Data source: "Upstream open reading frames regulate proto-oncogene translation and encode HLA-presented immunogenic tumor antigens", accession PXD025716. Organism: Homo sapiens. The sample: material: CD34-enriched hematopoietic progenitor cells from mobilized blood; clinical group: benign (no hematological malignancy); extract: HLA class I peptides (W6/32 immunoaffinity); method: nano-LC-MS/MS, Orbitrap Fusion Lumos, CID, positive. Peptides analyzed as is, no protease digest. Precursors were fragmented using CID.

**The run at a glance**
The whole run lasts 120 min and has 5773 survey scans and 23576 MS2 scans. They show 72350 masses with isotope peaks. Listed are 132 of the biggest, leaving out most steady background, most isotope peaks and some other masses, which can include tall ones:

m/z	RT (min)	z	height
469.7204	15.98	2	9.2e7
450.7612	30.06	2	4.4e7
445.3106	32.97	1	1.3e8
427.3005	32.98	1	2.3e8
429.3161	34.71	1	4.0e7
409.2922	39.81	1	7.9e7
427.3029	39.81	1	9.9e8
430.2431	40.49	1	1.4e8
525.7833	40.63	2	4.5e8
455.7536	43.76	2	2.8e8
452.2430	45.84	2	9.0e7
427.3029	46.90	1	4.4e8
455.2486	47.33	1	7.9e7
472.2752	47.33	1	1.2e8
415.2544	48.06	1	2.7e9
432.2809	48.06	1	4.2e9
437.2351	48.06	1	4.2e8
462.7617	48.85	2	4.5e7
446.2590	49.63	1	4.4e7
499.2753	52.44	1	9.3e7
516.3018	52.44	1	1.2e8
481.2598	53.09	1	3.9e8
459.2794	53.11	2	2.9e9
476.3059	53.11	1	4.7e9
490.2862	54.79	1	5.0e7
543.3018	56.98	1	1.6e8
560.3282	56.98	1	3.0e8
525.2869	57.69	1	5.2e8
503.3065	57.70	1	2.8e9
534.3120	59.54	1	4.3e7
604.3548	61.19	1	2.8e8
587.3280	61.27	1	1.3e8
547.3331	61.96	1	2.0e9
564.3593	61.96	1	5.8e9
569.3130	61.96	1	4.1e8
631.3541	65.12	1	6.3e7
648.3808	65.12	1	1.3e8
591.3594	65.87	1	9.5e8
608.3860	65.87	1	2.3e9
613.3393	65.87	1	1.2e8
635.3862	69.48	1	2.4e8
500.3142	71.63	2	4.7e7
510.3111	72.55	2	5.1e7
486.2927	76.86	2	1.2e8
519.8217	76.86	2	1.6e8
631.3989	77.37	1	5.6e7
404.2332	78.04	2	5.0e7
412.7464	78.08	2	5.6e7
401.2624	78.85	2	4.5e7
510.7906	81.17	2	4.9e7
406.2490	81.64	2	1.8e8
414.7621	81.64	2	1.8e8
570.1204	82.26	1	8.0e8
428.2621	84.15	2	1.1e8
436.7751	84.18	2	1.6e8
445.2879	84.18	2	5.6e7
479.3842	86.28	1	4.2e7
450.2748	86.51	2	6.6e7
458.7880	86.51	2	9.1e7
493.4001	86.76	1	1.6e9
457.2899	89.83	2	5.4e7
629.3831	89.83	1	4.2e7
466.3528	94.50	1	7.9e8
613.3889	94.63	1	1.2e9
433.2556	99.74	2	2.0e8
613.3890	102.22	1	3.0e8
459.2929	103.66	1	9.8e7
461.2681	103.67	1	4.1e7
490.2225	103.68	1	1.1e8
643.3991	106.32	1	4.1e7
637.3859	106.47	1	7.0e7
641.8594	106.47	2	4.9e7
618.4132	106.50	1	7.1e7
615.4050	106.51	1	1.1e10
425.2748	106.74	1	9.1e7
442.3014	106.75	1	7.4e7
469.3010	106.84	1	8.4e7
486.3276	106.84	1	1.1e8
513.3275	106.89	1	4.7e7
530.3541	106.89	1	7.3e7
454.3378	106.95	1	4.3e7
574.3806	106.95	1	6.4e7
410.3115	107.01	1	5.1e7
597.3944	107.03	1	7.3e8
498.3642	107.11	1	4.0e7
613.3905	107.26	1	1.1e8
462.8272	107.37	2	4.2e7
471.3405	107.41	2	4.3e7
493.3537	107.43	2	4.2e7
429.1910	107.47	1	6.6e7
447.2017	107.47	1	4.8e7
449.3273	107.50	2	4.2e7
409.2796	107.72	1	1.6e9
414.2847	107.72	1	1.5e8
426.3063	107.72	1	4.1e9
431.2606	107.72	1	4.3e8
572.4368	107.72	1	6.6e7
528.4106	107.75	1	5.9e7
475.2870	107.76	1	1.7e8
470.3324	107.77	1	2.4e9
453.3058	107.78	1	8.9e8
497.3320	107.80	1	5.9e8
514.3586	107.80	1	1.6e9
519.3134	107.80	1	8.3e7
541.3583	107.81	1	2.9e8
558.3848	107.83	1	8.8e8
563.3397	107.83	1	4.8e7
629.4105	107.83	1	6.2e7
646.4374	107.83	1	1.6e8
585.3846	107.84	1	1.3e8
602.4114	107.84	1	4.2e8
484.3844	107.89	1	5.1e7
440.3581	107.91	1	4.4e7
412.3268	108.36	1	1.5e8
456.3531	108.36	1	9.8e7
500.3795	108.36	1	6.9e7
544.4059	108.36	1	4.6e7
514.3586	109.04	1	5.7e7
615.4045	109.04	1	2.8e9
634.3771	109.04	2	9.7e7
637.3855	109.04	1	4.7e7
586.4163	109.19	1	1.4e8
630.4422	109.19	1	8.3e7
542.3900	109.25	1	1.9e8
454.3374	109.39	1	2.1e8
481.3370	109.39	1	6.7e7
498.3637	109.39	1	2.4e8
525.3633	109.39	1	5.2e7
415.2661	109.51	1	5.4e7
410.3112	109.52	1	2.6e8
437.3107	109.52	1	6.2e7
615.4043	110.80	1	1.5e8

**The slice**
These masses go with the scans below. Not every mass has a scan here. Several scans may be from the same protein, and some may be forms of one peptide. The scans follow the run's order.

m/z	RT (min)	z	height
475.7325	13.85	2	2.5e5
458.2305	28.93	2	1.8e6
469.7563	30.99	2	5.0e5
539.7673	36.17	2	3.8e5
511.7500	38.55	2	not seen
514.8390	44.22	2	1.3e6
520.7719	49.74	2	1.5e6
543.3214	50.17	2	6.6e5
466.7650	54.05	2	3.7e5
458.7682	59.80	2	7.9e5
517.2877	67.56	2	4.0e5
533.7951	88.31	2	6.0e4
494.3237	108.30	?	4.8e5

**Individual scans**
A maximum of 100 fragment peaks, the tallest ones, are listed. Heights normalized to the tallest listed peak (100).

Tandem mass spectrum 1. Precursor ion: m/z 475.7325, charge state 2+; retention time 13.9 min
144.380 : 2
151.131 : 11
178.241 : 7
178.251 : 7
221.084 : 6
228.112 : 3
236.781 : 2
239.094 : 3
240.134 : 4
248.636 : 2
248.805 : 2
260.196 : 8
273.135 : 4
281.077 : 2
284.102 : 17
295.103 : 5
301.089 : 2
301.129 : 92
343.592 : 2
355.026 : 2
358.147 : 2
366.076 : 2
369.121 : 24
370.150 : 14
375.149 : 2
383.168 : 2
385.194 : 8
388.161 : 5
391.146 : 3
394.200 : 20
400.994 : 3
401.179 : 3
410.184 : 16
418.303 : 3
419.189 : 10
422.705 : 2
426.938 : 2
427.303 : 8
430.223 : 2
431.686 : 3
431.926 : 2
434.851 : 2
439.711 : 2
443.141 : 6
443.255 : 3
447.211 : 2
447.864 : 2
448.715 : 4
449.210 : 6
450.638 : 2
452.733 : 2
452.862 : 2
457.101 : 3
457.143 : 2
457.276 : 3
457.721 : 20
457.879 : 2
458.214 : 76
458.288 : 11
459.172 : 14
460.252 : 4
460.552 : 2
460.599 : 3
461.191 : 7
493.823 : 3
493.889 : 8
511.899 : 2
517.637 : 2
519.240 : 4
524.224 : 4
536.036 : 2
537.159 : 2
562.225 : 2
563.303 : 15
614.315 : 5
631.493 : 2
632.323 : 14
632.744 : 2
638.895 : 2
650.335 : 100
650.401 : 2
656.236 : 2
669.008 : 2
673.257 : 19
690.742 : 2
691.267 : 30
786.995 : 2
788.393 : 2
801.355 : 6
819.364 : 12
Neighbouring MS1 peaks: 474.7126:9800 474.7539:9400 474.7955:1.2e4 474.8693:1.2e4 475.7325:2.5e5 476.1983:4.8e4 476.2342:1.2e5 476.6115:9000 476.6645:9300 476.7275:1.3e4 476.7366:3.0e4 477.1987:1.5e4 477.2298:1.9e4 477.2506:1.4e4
Assignments:
y(2): 260.196
a(2): 273.135
b(2): 301.129
b(3)-18: 370.150
y(7)-18^2: 385.194
b(3): 388.161
internal-SSSE: 391.146
y(7)^2: 394.200
b(7)-18^2: 401.179
b(7)^2: 410.184
b(5): 562.225
y(5): 563.303
y(6)-18: 632.323
y(6): 650.335
b(6)-18: 673.257
b(6): 691.267
b(7)-18: 801.355
b(7): 819.364
Proposed peptides:
  YHSSSEKL - 0.99
Protein: Tight junction protein 2 (TJP2, Q9UDY2)

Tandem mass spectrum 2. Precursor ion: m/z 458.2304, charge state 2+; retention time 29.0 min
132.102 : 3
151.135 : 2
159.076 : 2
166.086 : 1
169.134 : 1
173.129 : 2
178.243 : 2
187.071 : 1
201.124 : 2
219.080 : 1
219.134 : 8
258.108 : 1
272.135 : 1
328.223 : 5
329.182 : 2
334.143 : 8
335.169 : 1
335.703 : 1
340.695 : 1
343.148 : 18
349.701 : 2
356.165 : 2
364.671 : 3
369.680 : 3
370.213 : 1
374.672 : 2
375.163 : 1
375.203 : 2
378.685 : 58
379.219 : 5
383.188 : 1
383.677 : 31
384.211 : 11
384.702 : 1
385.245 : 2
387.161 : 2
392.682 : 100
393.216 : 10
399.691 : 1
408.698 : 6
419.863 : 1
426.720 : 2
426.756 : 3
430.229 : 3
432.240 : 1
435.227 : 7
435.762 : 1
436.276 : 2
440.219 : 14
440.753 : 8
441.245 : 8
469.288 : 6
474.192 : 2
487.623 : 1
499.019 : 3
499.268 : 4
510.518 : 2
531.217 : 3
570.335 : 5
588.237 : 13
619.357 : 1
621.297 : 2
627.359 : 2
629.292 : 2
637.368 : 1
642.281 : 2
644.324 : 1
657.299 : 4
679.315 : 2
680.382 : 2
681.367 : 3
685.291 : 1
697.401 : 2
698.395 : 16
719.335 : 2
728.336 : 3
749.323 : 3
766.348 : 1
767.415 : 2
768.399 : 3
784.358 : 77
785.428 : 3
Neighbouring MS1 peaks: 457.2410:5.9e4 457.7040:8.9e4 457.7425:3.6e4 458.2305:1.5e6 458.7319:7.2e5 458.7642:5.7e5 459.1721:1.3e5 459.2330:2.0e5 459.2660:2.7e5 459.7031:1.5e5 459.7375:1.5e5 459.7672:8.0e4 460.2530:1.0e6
Assignments:
y(1): 132.102
b(2): 272.135
y(3): 328.223
b(7)-18^2: 334.143
b(7)^2: 343.148
b(8)-18^2: 383.677
y(4): 385.245
b(3): 387.161
b(8)^2: 392.682
b(4): 474.192
b(5): 531.217
b(6): 588.237
y(7): 644.324
a(7): 657.299
b(7): 685.291
b(8)-18: 766.348
b(8): 784.358
Proposed peptides:
  DRDSGGPVL - 0.99
Protein: Ribosomal RNA processing protein 1 homolog A (RRP1, P56182)
Probably mixed in: QRAITGASL/2 at m/z 458.76, with y(2) 219.134, b(4) 469.288, b(5) 570.335, b(6) 627.359, b(7) 698.395, b(8) 785.428

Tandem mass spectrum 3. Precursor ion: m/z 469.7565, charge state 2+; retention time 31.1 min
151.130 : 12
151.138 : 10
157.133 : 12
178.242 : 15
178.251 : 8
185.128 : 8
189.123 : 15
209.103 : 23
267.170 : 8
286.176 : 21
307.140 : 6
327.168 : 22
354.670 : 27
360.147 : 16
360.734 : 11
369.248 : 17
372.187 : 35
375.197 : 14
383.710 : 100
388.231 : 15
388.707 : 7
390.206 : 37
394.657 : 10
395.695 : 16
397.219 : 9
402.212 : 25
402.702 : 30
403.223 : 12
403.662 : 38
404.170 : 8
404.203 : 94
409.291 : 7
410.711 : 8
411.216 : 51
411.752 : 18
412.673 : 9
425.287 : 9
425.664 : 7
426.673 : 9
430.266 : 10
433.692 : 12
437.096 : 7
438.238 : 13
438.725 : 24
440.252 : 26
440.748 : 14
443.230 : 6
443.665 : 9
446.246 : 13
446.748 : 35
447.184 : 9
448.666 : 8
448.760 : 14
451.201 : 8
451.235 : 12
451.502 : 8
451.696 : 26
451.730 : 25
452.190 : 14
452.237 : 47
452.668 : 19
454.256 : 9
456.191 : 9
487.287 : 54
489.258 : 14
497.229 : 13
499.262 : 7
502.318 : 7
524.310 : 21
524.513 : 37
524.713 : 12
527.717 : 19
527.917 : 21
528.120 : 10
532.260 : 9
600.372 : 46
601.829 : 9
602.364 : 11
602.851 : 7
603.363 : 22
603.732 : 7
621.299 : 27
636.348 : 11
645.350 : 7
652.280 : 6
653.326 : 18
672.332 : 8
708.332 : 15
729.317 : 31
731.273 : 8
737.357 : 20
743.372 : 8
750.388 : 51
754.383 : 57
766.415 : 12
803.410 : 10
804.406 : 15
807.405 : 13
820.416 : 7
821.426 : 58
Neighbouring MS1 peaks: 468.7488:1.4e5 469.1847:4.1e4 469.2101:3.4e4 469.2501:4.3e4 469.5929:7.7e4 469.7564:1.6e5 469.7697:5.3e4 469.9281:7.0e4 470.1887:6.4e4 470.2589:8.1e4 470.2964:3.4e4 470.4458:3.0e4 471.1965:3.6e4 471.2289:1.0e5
Assignments:
a(2): 157.133
b(2): 185.128
y(2): 189.123
b(8)-18^2: 402.212
b(8)-17^2: 402.702
b(8)^2: 411.216
b(6): 636.348
y(7)-17: 737.357
b(7): 750.388
y(7): 754.383
b(8)-18: 803.410
b(8)-17: 804.406
b(8): 821.426
Proposed peptides:
  ALSNHLNAV - 0.98
Protein: Kinesin light chain 1 (KLC1, Q07866)

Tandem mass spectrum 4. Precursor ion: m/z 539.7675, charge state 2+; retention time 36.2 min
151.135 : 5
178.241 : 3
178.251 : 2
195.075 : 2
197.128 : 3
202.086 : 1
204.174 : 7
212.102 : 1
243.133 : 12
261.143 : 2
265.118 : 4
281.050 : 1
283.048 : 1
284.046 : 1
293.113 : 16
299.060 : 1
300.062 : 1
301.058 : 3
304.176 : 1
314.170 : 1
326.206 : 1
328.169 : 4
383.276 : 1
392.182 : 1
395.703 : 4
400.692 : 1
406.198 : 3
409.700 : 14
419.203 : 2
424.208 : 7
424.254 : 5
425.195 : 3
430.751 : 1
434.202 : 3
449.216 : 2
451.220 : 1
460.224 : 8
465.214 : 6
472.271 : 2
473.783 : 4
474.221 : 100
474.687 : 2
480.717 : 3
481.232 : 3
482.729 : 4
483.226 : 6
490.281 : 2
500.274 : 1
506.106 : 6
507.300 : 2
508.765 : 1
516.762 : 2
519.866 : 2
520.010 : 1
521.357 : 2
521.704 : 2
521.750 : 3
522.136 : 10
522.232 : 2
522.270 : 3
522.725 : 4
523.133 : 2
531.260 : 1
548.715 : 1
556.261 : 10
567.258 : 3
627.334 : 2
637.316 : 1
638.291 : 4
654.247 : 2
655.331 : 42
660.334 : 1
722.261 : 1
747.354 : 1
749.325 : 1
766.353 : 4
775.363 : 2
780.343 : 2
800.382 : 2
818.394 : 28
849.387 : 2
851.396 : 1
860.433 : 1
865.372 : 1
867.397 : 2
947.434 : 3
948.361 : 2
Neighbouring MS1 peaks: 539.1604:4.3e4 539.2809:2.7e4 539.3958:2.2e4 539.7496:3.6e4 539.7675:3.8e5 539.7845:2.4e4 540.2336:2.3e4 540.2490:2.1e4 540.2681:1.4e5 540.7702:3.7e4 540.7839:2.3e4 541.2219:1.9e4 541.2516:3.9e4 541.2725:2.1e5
Assignments:
y(2)-18: 243.133
y(2): 261.143
internal-YE-28: 265.118
internal-YE: 293.113
b(2): 304.176
b(5)^2: 328.169
internal-VYE: 392.182
b(6)-18^2: 400.692
y(3)-18: 406.198
b(6)^2: 409.700
b(3): 419.203
y(3): 424.208
b(7)-18^2: 465.214
b(7)^2: 474.221
prec-17^2: 531.260
b(4): 556.261
a(5): 627.334
b(5)-18: 637.316
b(5): 655.331
y(5): 660.334
y(6): 775.363
b(6)-18: 800.382
b(6): 818.394
b(7): 947.434
Proposed peptides:
  FRDHVYEL - 0.99
Protein: Nck-associated protein 1-like (NCKAP1L, P55160)

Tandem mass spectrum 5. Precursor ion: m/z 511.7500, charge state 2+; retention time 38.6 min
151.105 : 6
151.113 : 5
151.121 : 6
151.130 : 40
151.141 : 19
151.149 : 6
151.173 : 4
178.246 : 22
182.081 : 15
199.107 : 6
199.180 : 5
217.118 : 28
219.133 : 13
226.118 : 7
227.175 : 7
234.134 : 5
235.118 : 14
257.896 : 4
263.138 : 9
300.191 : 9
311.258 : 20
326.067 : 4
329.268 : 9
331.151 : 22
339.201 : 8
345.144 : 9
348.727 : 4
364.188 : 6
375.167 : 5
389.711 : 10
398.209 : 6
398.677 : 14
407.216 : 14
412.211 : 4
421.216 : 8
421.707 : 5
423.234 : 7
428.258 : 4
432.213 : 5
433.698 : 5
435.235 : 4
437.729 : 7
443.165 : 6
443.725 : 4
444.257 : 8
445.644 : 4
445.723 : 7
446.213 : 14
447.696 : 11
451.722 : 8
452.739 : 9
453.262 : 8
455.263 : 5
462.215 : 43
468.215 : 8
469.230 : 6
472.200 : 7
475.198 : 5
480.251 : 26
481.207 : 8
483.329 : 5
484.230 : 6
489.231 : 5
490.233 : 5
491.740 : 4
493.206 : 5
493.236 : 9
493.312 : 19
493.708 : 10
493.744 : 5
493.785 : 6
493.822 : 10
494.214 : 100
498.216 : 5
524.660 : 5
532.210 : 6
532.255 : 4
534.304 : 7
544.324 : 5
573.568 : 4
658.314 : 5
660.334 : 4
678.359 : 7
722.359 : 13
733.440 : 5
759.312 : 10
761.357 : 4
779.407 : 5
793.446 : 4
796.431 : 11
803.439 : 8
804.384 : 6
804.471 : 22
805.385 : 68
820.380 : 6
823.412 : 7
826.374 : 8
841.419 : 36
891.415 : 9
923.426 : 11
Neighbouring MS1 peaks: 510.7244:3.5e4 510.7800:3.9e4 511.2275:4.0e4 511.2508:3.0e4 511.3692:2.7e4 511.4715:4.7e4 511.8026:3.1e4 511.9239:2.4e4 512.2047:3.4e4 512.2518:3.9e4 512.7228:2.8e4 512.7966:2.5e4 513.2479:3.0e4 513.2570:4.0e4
Assignments:
y(1): 182.081
y(2): 345.144
b(8)-18^2: 412.211
b(4): 421.216
y(8)^2: 462.215
b(5): 534.304
b(7): 678.359
b(8)-18: 823.412
y(7): 826.374
b(8): 841.419
y(8): 923.426
Proposed peptides:
  VPSHLGSYY - 0.90
Protein: Friend leukemia integration 1 transcription factor (FLI1, Q01543)

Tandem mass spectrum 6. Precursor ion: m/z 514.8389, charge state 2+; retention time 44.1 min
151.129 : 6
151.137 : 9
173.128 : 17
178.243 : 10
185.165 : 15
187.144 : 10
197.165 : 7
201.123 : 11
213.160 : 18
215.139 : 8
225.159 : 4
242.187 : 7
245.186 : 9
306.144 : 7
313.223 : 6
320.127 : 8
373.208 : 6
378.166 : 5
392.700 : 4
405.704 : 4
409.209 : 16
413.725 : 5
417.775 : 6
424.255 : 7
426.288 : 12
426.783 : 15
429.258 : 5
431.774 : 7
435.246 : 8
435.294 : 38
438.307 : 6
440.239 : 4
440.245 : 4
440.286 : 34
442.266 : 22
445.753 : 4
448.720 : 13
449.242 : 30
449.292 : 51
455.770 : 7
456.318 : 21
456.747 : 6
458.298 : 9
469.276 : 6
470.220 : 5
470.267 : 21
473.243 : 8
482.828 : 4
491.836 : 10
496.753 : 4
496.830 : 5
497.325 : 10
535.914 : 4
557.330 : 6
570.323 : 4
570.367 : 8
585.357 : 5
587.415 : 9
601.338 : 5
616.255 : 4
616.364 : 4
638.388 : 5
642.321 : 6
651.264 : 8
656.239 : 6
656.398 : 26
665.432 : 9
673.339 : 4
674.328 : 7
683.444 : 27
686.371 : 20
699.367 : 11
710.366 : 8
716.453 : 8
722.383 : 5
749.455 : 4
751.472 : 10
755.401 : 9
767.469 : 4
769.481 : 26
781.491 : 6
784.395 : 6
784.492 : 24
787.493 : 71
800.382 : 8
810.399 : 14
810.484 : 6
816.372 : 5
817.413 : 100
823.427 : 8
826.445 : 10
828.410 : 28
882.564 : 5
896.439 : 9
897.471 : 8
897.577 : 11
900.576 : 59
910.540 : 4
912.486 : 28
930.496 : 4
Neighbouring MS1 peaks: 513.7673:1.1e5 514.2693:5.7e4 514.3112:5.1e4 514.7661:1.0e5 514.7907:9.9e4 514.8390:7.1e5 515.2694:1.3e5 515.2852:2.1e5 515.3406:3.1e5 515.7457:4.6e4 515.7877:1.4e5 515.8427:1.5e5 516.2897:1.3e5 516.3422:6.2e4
Assignments:
b(2)-17: 225.159
b(2): 242.187
y(2): 245.186
b(3): 313.223
b(4)-18: 424.255
b(8)-18^2: 440.286
b(4): 442.266
b(8)^2: 449.292
internal-KLTI: 456.318
b(5): 570.367
y(5): 587.415
b(6)-18: 665.432
b(6): 683.444
y(6): 716.453
b(7)-17: 767.469
y(7)-18: 769.481
b(7): 784.492
y(7): 787.493
y(8)-18: 882.564
b(8): 897.577
y(8): 900.576
Proposed peptides:
  KLAEKLTIL - 0.99
Protein: Nck-associated protein 1-like (NCKAP1L, P55160) (or a close relative)

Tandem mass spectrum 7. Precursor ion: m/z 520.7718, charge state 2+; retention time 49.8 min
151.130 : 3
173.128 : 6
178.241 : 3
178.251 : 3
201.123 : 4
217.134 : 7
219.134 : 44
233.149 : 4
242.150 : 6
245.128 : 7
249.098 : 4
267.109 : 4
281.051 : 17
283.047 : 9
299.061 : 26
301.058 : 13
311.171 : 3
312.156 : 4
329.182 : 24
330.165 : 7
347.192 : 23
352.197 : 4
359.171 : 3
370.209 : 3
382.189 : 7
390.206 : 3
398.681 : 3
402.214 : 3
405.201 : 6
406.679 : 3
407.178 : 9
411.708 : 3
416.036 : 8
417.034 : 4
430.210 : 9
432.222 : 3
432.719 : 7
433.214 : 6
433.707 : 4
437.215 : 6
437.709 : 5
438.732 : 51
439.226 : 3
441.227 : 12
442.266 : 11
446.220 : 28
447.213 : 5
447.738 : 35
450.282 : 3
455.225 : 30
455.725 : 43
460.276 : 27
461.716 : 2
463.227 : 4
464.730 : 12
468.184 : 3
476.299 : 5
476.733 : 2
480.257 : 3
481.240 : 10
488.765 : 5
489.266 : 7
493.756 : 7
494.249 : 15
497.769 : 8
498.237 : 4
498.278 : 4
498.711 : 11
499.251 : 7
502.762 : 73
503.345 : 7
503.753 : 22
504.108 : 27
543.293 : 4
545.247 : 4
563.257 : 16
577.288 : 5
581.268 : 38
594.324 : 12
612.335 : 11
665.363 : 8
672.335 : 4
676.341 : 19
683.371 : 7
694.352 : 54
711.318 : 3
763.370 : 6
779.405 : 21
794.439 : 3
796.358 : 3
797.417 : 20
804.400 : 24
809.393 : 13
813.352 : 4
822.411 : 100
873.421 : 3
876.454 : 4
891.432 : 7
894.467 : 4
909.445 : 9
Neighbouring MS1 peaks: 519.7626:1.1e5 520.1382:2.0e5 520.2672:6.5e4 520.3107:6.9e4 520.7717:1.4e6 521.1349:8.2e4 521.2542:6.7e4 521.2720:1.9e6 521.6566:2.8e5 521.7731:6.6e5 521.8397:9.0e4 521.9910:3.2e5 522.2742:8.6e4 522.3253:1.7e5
Assignments:
y(2)-18: 201.123
y(2): 219.134
internal-LQ: 242.150
b(2)-18: 249.098
b(2): 267.109
y(3)-18: 329.182
y(3)-17: 330.165
y(3): 347.192
b(7)^2: 411.708
y(4)-18: 442.266
b(8)-18^2: 446.220
y(8)-17^2: 447.738
b(8)^2: 455.225
y(4): 460.276
b(4): 468.184
b(5)-18: 563.257
b(5): 581.268
b(6)-18: 676.341
b(6): 694.352
b(7)-18: 804.400
b(7): 822.411
b(8)-18: 891.432
y(8)-17: 894.467
b(8): 909.445
Proposed peptides:
  EHNSILQSL - 0.99
Protein: Kinesin light chain 1 (KLC1, Q07866)
Probably mixed in: FPNAIEHTL/2 at m/z 521.27, with y(2) 233.149, b(2) 245.128, b(3) 359.171, y(3) 370.209, b(4) 430.210, y(4) 499.251, b(5) 543.293, y(5) 612.335, b(6) 672.335, y(6) 683.371, y(7) 797.417, b(7) 809.393

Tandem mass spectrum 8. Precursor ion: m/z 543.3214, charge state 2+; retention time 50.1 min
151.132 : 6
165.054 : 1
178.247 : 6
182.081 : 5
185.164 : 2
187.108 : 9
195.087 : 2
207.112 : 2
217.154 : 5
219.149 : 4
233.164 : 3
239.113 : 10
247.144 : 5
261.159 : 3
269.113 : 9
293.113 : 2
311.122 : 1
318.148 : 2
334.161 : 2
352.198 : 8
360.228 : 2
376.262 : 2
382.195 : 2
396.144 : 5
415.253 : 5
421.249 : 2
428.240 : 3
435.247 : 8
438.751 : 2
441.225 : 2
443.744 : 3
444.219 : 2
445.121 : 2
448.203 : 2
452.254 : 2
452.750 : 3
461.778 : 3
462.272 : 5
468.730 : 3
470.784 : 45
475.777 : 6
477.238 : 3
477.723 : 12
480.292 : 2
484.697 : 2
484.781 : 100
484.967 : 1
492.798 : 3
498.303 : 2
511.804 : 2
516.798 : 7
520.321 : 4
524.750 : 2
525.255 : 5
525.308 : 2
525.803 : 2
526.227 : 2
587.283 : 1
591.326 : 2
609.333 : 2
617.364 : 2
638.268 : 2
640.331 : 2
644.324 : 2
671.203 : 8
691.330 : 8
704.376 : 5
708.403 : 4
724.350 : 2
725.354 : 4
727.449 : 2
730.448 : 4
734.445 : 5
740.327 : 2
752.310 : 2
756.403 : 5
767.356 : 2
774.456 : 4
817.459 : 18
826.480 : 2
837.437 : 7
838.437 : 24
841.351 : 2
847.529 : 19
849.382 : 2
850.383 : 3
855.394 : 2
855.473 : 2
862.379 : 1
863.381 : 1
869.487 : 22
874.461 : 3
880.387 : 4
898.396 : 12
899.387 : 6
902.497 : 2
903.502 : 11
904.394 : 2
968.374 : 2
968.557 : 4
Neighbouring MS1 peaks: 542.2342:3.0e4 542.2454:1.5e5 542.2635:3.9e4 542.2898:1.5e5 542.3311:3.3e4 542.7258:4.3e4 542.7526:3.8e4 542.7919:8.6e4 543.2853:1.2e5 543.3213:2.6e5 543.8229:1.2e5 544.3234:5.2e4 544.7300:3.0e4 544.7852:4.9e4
Assignments:
y(2): 217.154
b(2): 239.113
b(3): 352.198
internal-FLV: 360.228
b(7)^2: 435.247
b(8)-18^2: 475.777
b(4): 480.292
b(8)^2: 484.781
y(8)^2: 492.798
b(5)-18: 591.326
b(5): 609.333
y(6): 734.445
b(6): 756.403
y(7): 847.529
b(7): 869.487
b(8): 968.557
Proposed peptides:
  THLKEFLVV - 0.99
Protein: Nck-associated protein 1-like (NCKAP1L, P55160)

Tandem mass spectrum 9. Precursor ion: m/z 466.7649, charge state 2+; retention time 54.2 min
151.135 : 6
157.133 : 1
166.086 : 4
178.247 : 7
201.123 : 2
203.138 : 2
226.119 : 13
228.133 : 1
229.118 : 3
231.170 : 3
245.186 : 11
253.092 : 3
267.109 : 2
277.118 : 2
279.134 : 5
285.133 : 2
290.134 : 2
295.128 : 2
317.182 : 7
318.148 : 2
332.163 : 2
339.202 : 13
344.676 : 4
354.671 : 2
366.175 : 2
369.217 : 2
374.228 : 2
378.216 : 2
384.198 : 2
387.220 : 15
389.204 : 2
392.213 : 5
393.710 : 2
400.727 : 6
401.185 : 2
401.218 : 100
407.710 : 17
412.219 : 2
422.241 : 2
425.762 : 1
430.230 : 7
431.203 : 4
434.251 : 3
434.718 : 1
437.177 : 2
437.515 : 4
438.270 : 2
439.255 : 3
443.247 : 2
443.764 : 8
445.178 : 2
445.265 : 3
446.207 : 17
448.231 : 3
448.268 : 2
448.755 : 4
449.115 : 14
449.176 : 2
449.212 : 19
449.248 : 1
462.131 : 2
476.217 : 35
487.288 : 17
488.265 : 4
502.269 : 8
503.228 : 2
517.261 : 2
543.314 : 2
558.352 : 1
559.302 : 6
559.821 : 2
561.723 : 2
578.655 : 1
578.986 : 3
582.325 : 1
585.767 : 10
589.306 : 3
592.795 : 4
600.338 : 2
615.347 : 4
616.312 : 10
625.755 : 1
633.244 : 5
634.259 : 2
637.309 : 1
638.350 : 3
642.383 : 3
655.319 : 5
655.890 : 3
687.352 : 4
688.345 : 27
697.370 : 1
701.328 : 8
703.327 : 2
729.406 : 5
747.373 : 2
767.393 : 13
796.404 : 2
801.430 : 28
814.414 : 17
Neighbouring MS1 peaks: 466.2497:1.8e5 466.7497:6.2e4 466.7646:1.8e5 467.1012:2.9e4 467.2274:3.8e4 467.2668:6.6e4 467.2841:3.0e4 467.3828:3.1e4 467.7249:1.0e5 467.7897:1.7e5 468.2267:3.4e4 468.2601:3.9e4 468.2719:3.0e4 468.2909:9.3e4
Assignments:
y(2): 245.186
b(6)^2: 344.676
y(3): 374.228
b(7)-18^2: 392.213
b(7)^2: 401.218
y(4): 445.265
b(4): 488.265
y(5): 558.352
b(5): 559.302
b(6): 688.345
b(7): 801.430
Proposed peptides:
  M(ox)RALAELL - 0.95
Protein: Nck-associated protein 1-like (NCKAP1L, P55160)
Probably mixed in: ALM(ox)GSPQLV/2 at m/z 466.25, with y(2) 231.170, b(3) 332.163, b(5) 476.217, y(5) 543.314, y(6) 600.338, b(7) 701.328, y(7) 747.373, b(8) 814.414

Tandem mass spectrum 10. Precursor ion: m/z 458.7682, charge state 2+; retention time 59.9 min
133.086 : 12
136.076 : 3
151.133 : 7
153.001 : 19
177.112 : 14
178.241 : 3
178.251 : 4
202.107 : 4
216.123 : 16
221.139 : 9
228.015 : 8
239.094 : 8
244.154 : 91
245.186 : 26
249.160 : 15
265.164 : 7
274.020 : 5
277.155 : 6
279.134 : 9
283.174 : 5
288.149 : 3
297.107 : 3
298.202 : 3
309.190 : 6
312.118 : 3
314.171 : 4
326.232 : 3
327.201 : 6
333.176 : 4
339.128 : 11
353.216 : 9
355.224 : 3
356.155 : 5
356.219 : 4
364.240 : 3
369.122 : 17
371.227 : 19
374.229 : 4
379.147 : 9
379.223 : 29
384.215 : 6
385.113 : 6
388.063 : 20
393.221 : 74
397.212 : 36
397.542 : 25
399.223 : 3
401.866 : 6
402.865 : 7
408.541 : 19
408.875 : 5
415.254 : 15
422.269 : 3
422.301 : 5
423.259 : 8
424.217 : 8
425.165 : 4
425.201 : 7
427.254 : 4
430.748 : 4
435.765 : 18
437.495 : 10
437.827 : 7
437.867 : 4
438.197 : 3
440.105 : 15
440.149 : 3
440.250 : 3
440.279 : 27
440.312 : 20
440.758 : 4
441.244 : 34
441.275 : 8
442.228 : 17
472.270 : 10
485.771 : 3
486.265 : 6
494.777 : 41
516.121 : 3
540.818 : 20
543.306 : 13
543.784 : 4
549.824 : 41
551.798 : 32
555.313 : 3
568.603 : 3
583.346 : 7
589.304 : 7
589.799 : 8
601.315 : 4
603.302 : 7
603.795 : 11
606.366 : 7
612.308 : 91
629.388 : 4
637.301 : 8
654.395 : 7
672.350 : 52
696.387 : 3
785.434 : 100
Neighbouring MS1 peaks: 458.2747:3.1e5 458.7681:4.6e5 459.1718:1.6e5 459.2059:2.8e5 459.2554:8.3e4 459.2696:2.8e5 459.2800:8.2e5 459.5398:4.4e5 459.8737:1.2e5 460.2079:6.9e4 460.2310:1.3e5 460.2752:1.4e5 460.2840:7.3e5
Against scan 9, this peptide measures about 15.99 Da lighter. Recurring here: that scan's y(2) and y(3). Moved by the same mass, divided by the ion's charge: that scan's b(4) to 472.270, b(5) to 543.306, b(6) to 672.350, b(7) to 785.434, b(7)^2 to 393.221.
Assignments:
y(2): 245.186
b(2): 288.149
internal-LAE: 314.171
y(3)-18: 356.219
y(3): 374.229
b(7)-18^2: 384.215
b(7)^2: 393.221
y(4)-18: 427.254
b(4): 472.270
b(5): 543.306
y(6): 629.388
b(6): 672.350
b(7): 785.434
Proposed peptides:
  MRALAELL - 0.98
Protein: Nck-associated protein 1-like (NCKAP1L, P55160)

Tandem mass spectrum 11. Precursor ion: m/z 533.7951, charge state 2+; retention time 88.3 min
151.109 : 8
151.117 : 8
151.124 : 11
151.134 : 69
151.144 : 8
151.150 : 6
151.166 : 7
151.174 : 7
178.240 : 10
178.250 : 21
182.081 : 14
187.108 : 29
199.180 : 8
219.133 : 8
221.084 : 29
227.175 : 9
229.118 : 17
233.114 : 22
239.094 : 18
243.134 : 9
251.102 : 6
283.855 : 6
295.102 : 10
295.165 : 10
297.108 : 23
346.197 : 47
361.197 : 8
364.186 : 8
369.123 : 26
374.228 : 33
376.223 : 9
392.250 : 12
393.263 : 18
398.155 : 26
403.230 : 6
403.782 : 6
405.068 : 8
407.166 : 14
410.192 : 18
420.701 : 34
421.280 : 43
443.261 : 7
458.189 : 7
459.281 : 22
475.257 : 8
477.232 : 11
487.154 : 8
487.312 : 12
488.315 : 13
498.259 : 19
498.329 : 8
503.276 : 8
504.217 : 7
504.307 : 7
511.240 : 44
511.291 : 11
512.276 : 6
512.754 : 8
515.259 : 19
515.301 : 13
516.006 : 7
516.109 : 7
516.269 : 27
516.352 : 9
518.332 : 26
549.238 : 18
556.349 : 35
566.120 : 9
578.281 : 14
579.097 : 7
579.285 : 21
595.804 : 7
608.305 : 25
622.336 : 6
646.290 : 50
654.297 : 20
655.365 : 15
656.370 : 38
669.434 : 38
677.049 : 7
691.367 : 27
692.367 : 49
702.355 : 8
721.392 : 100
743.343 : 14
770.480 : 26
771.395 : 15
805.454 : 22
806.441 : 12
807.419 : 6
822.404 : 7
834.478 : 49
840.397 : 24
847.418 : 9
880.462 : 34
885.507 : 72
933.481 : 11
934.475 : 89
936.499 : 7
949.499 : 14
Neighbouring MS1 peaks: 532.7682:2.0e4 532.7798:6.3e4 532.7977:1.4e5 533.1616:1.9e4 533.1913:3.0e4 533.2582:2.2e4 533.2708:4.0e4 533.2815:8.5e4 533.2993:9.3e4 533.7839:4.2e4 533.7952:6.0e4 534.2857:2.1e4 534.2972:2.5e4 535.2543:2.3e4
Assignments:
y(1): 182.081
y(2): 297.108
y(3): 398.155
b(4): 443.261
y(4): 511.240
b(5): 556.349
b(6): 669.434
b(7): 770.480
y(6): 771.395
b(8): 885.507
y(8)-18: 949.499
Proposed peptides:
  VPVFLLTDY - 0.95
Protein: Reduced folate transporter (SLC19A1, P41440)
Probably mixed in: FLPSYIIDV/2 at m/z 533.80, with y(2) 233.114, y(3) 346.197, y(4) 459.281, b(5) 608.305, b(6) 721.392, b(7) 834.478

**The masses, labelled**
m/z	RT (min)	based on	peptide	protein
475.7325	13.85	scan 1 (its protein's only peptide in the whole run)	YHSSSEKL	TJP2 (rests on one peptide)
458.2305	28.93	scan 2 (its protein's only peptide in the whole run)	DRDSGGPVL	RRP1 (rests on one peptide)
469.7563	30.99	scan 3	ALSNHLNAV	KLC1
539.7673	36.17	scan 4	FRDHVYEL	NCKAP1L
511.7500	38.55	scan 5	VPSHLGSYY	FLI1
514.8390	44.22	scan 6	KLAEKLTIL	NCKAP1L (or a close relative)
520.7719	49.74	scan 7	EHNSILQSL	KLC1
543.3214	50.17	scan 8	THLKEFLVV	NCKAP1L
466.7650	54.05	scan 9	M(ox)RALAELL	NCKAP1L
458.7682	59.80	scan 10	MRALAELL	NCKAP1L
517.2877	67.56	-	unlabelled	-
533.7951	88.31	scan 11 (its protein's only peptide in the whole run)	VPVFLLTDY	SLC19A1 (rests on one peptide)
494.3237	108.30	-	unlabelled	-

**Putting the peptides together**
- Scans 3 and 7: 2 peptides of Kinesin light chain 1 (KLC1, Q07866). These scans cover residues 41-49 and 91-99 of its 573 residues.
- Scans 4, 6, 8, 9 and 10: 4 peptides of Nck-associated protein 1-like (NCKAP1L, P55160). These scans cover residues 10-18, 101-108, 837-844 and 1054-1062 of its 1127 residues. 1 of the peptides could also come from a close relative.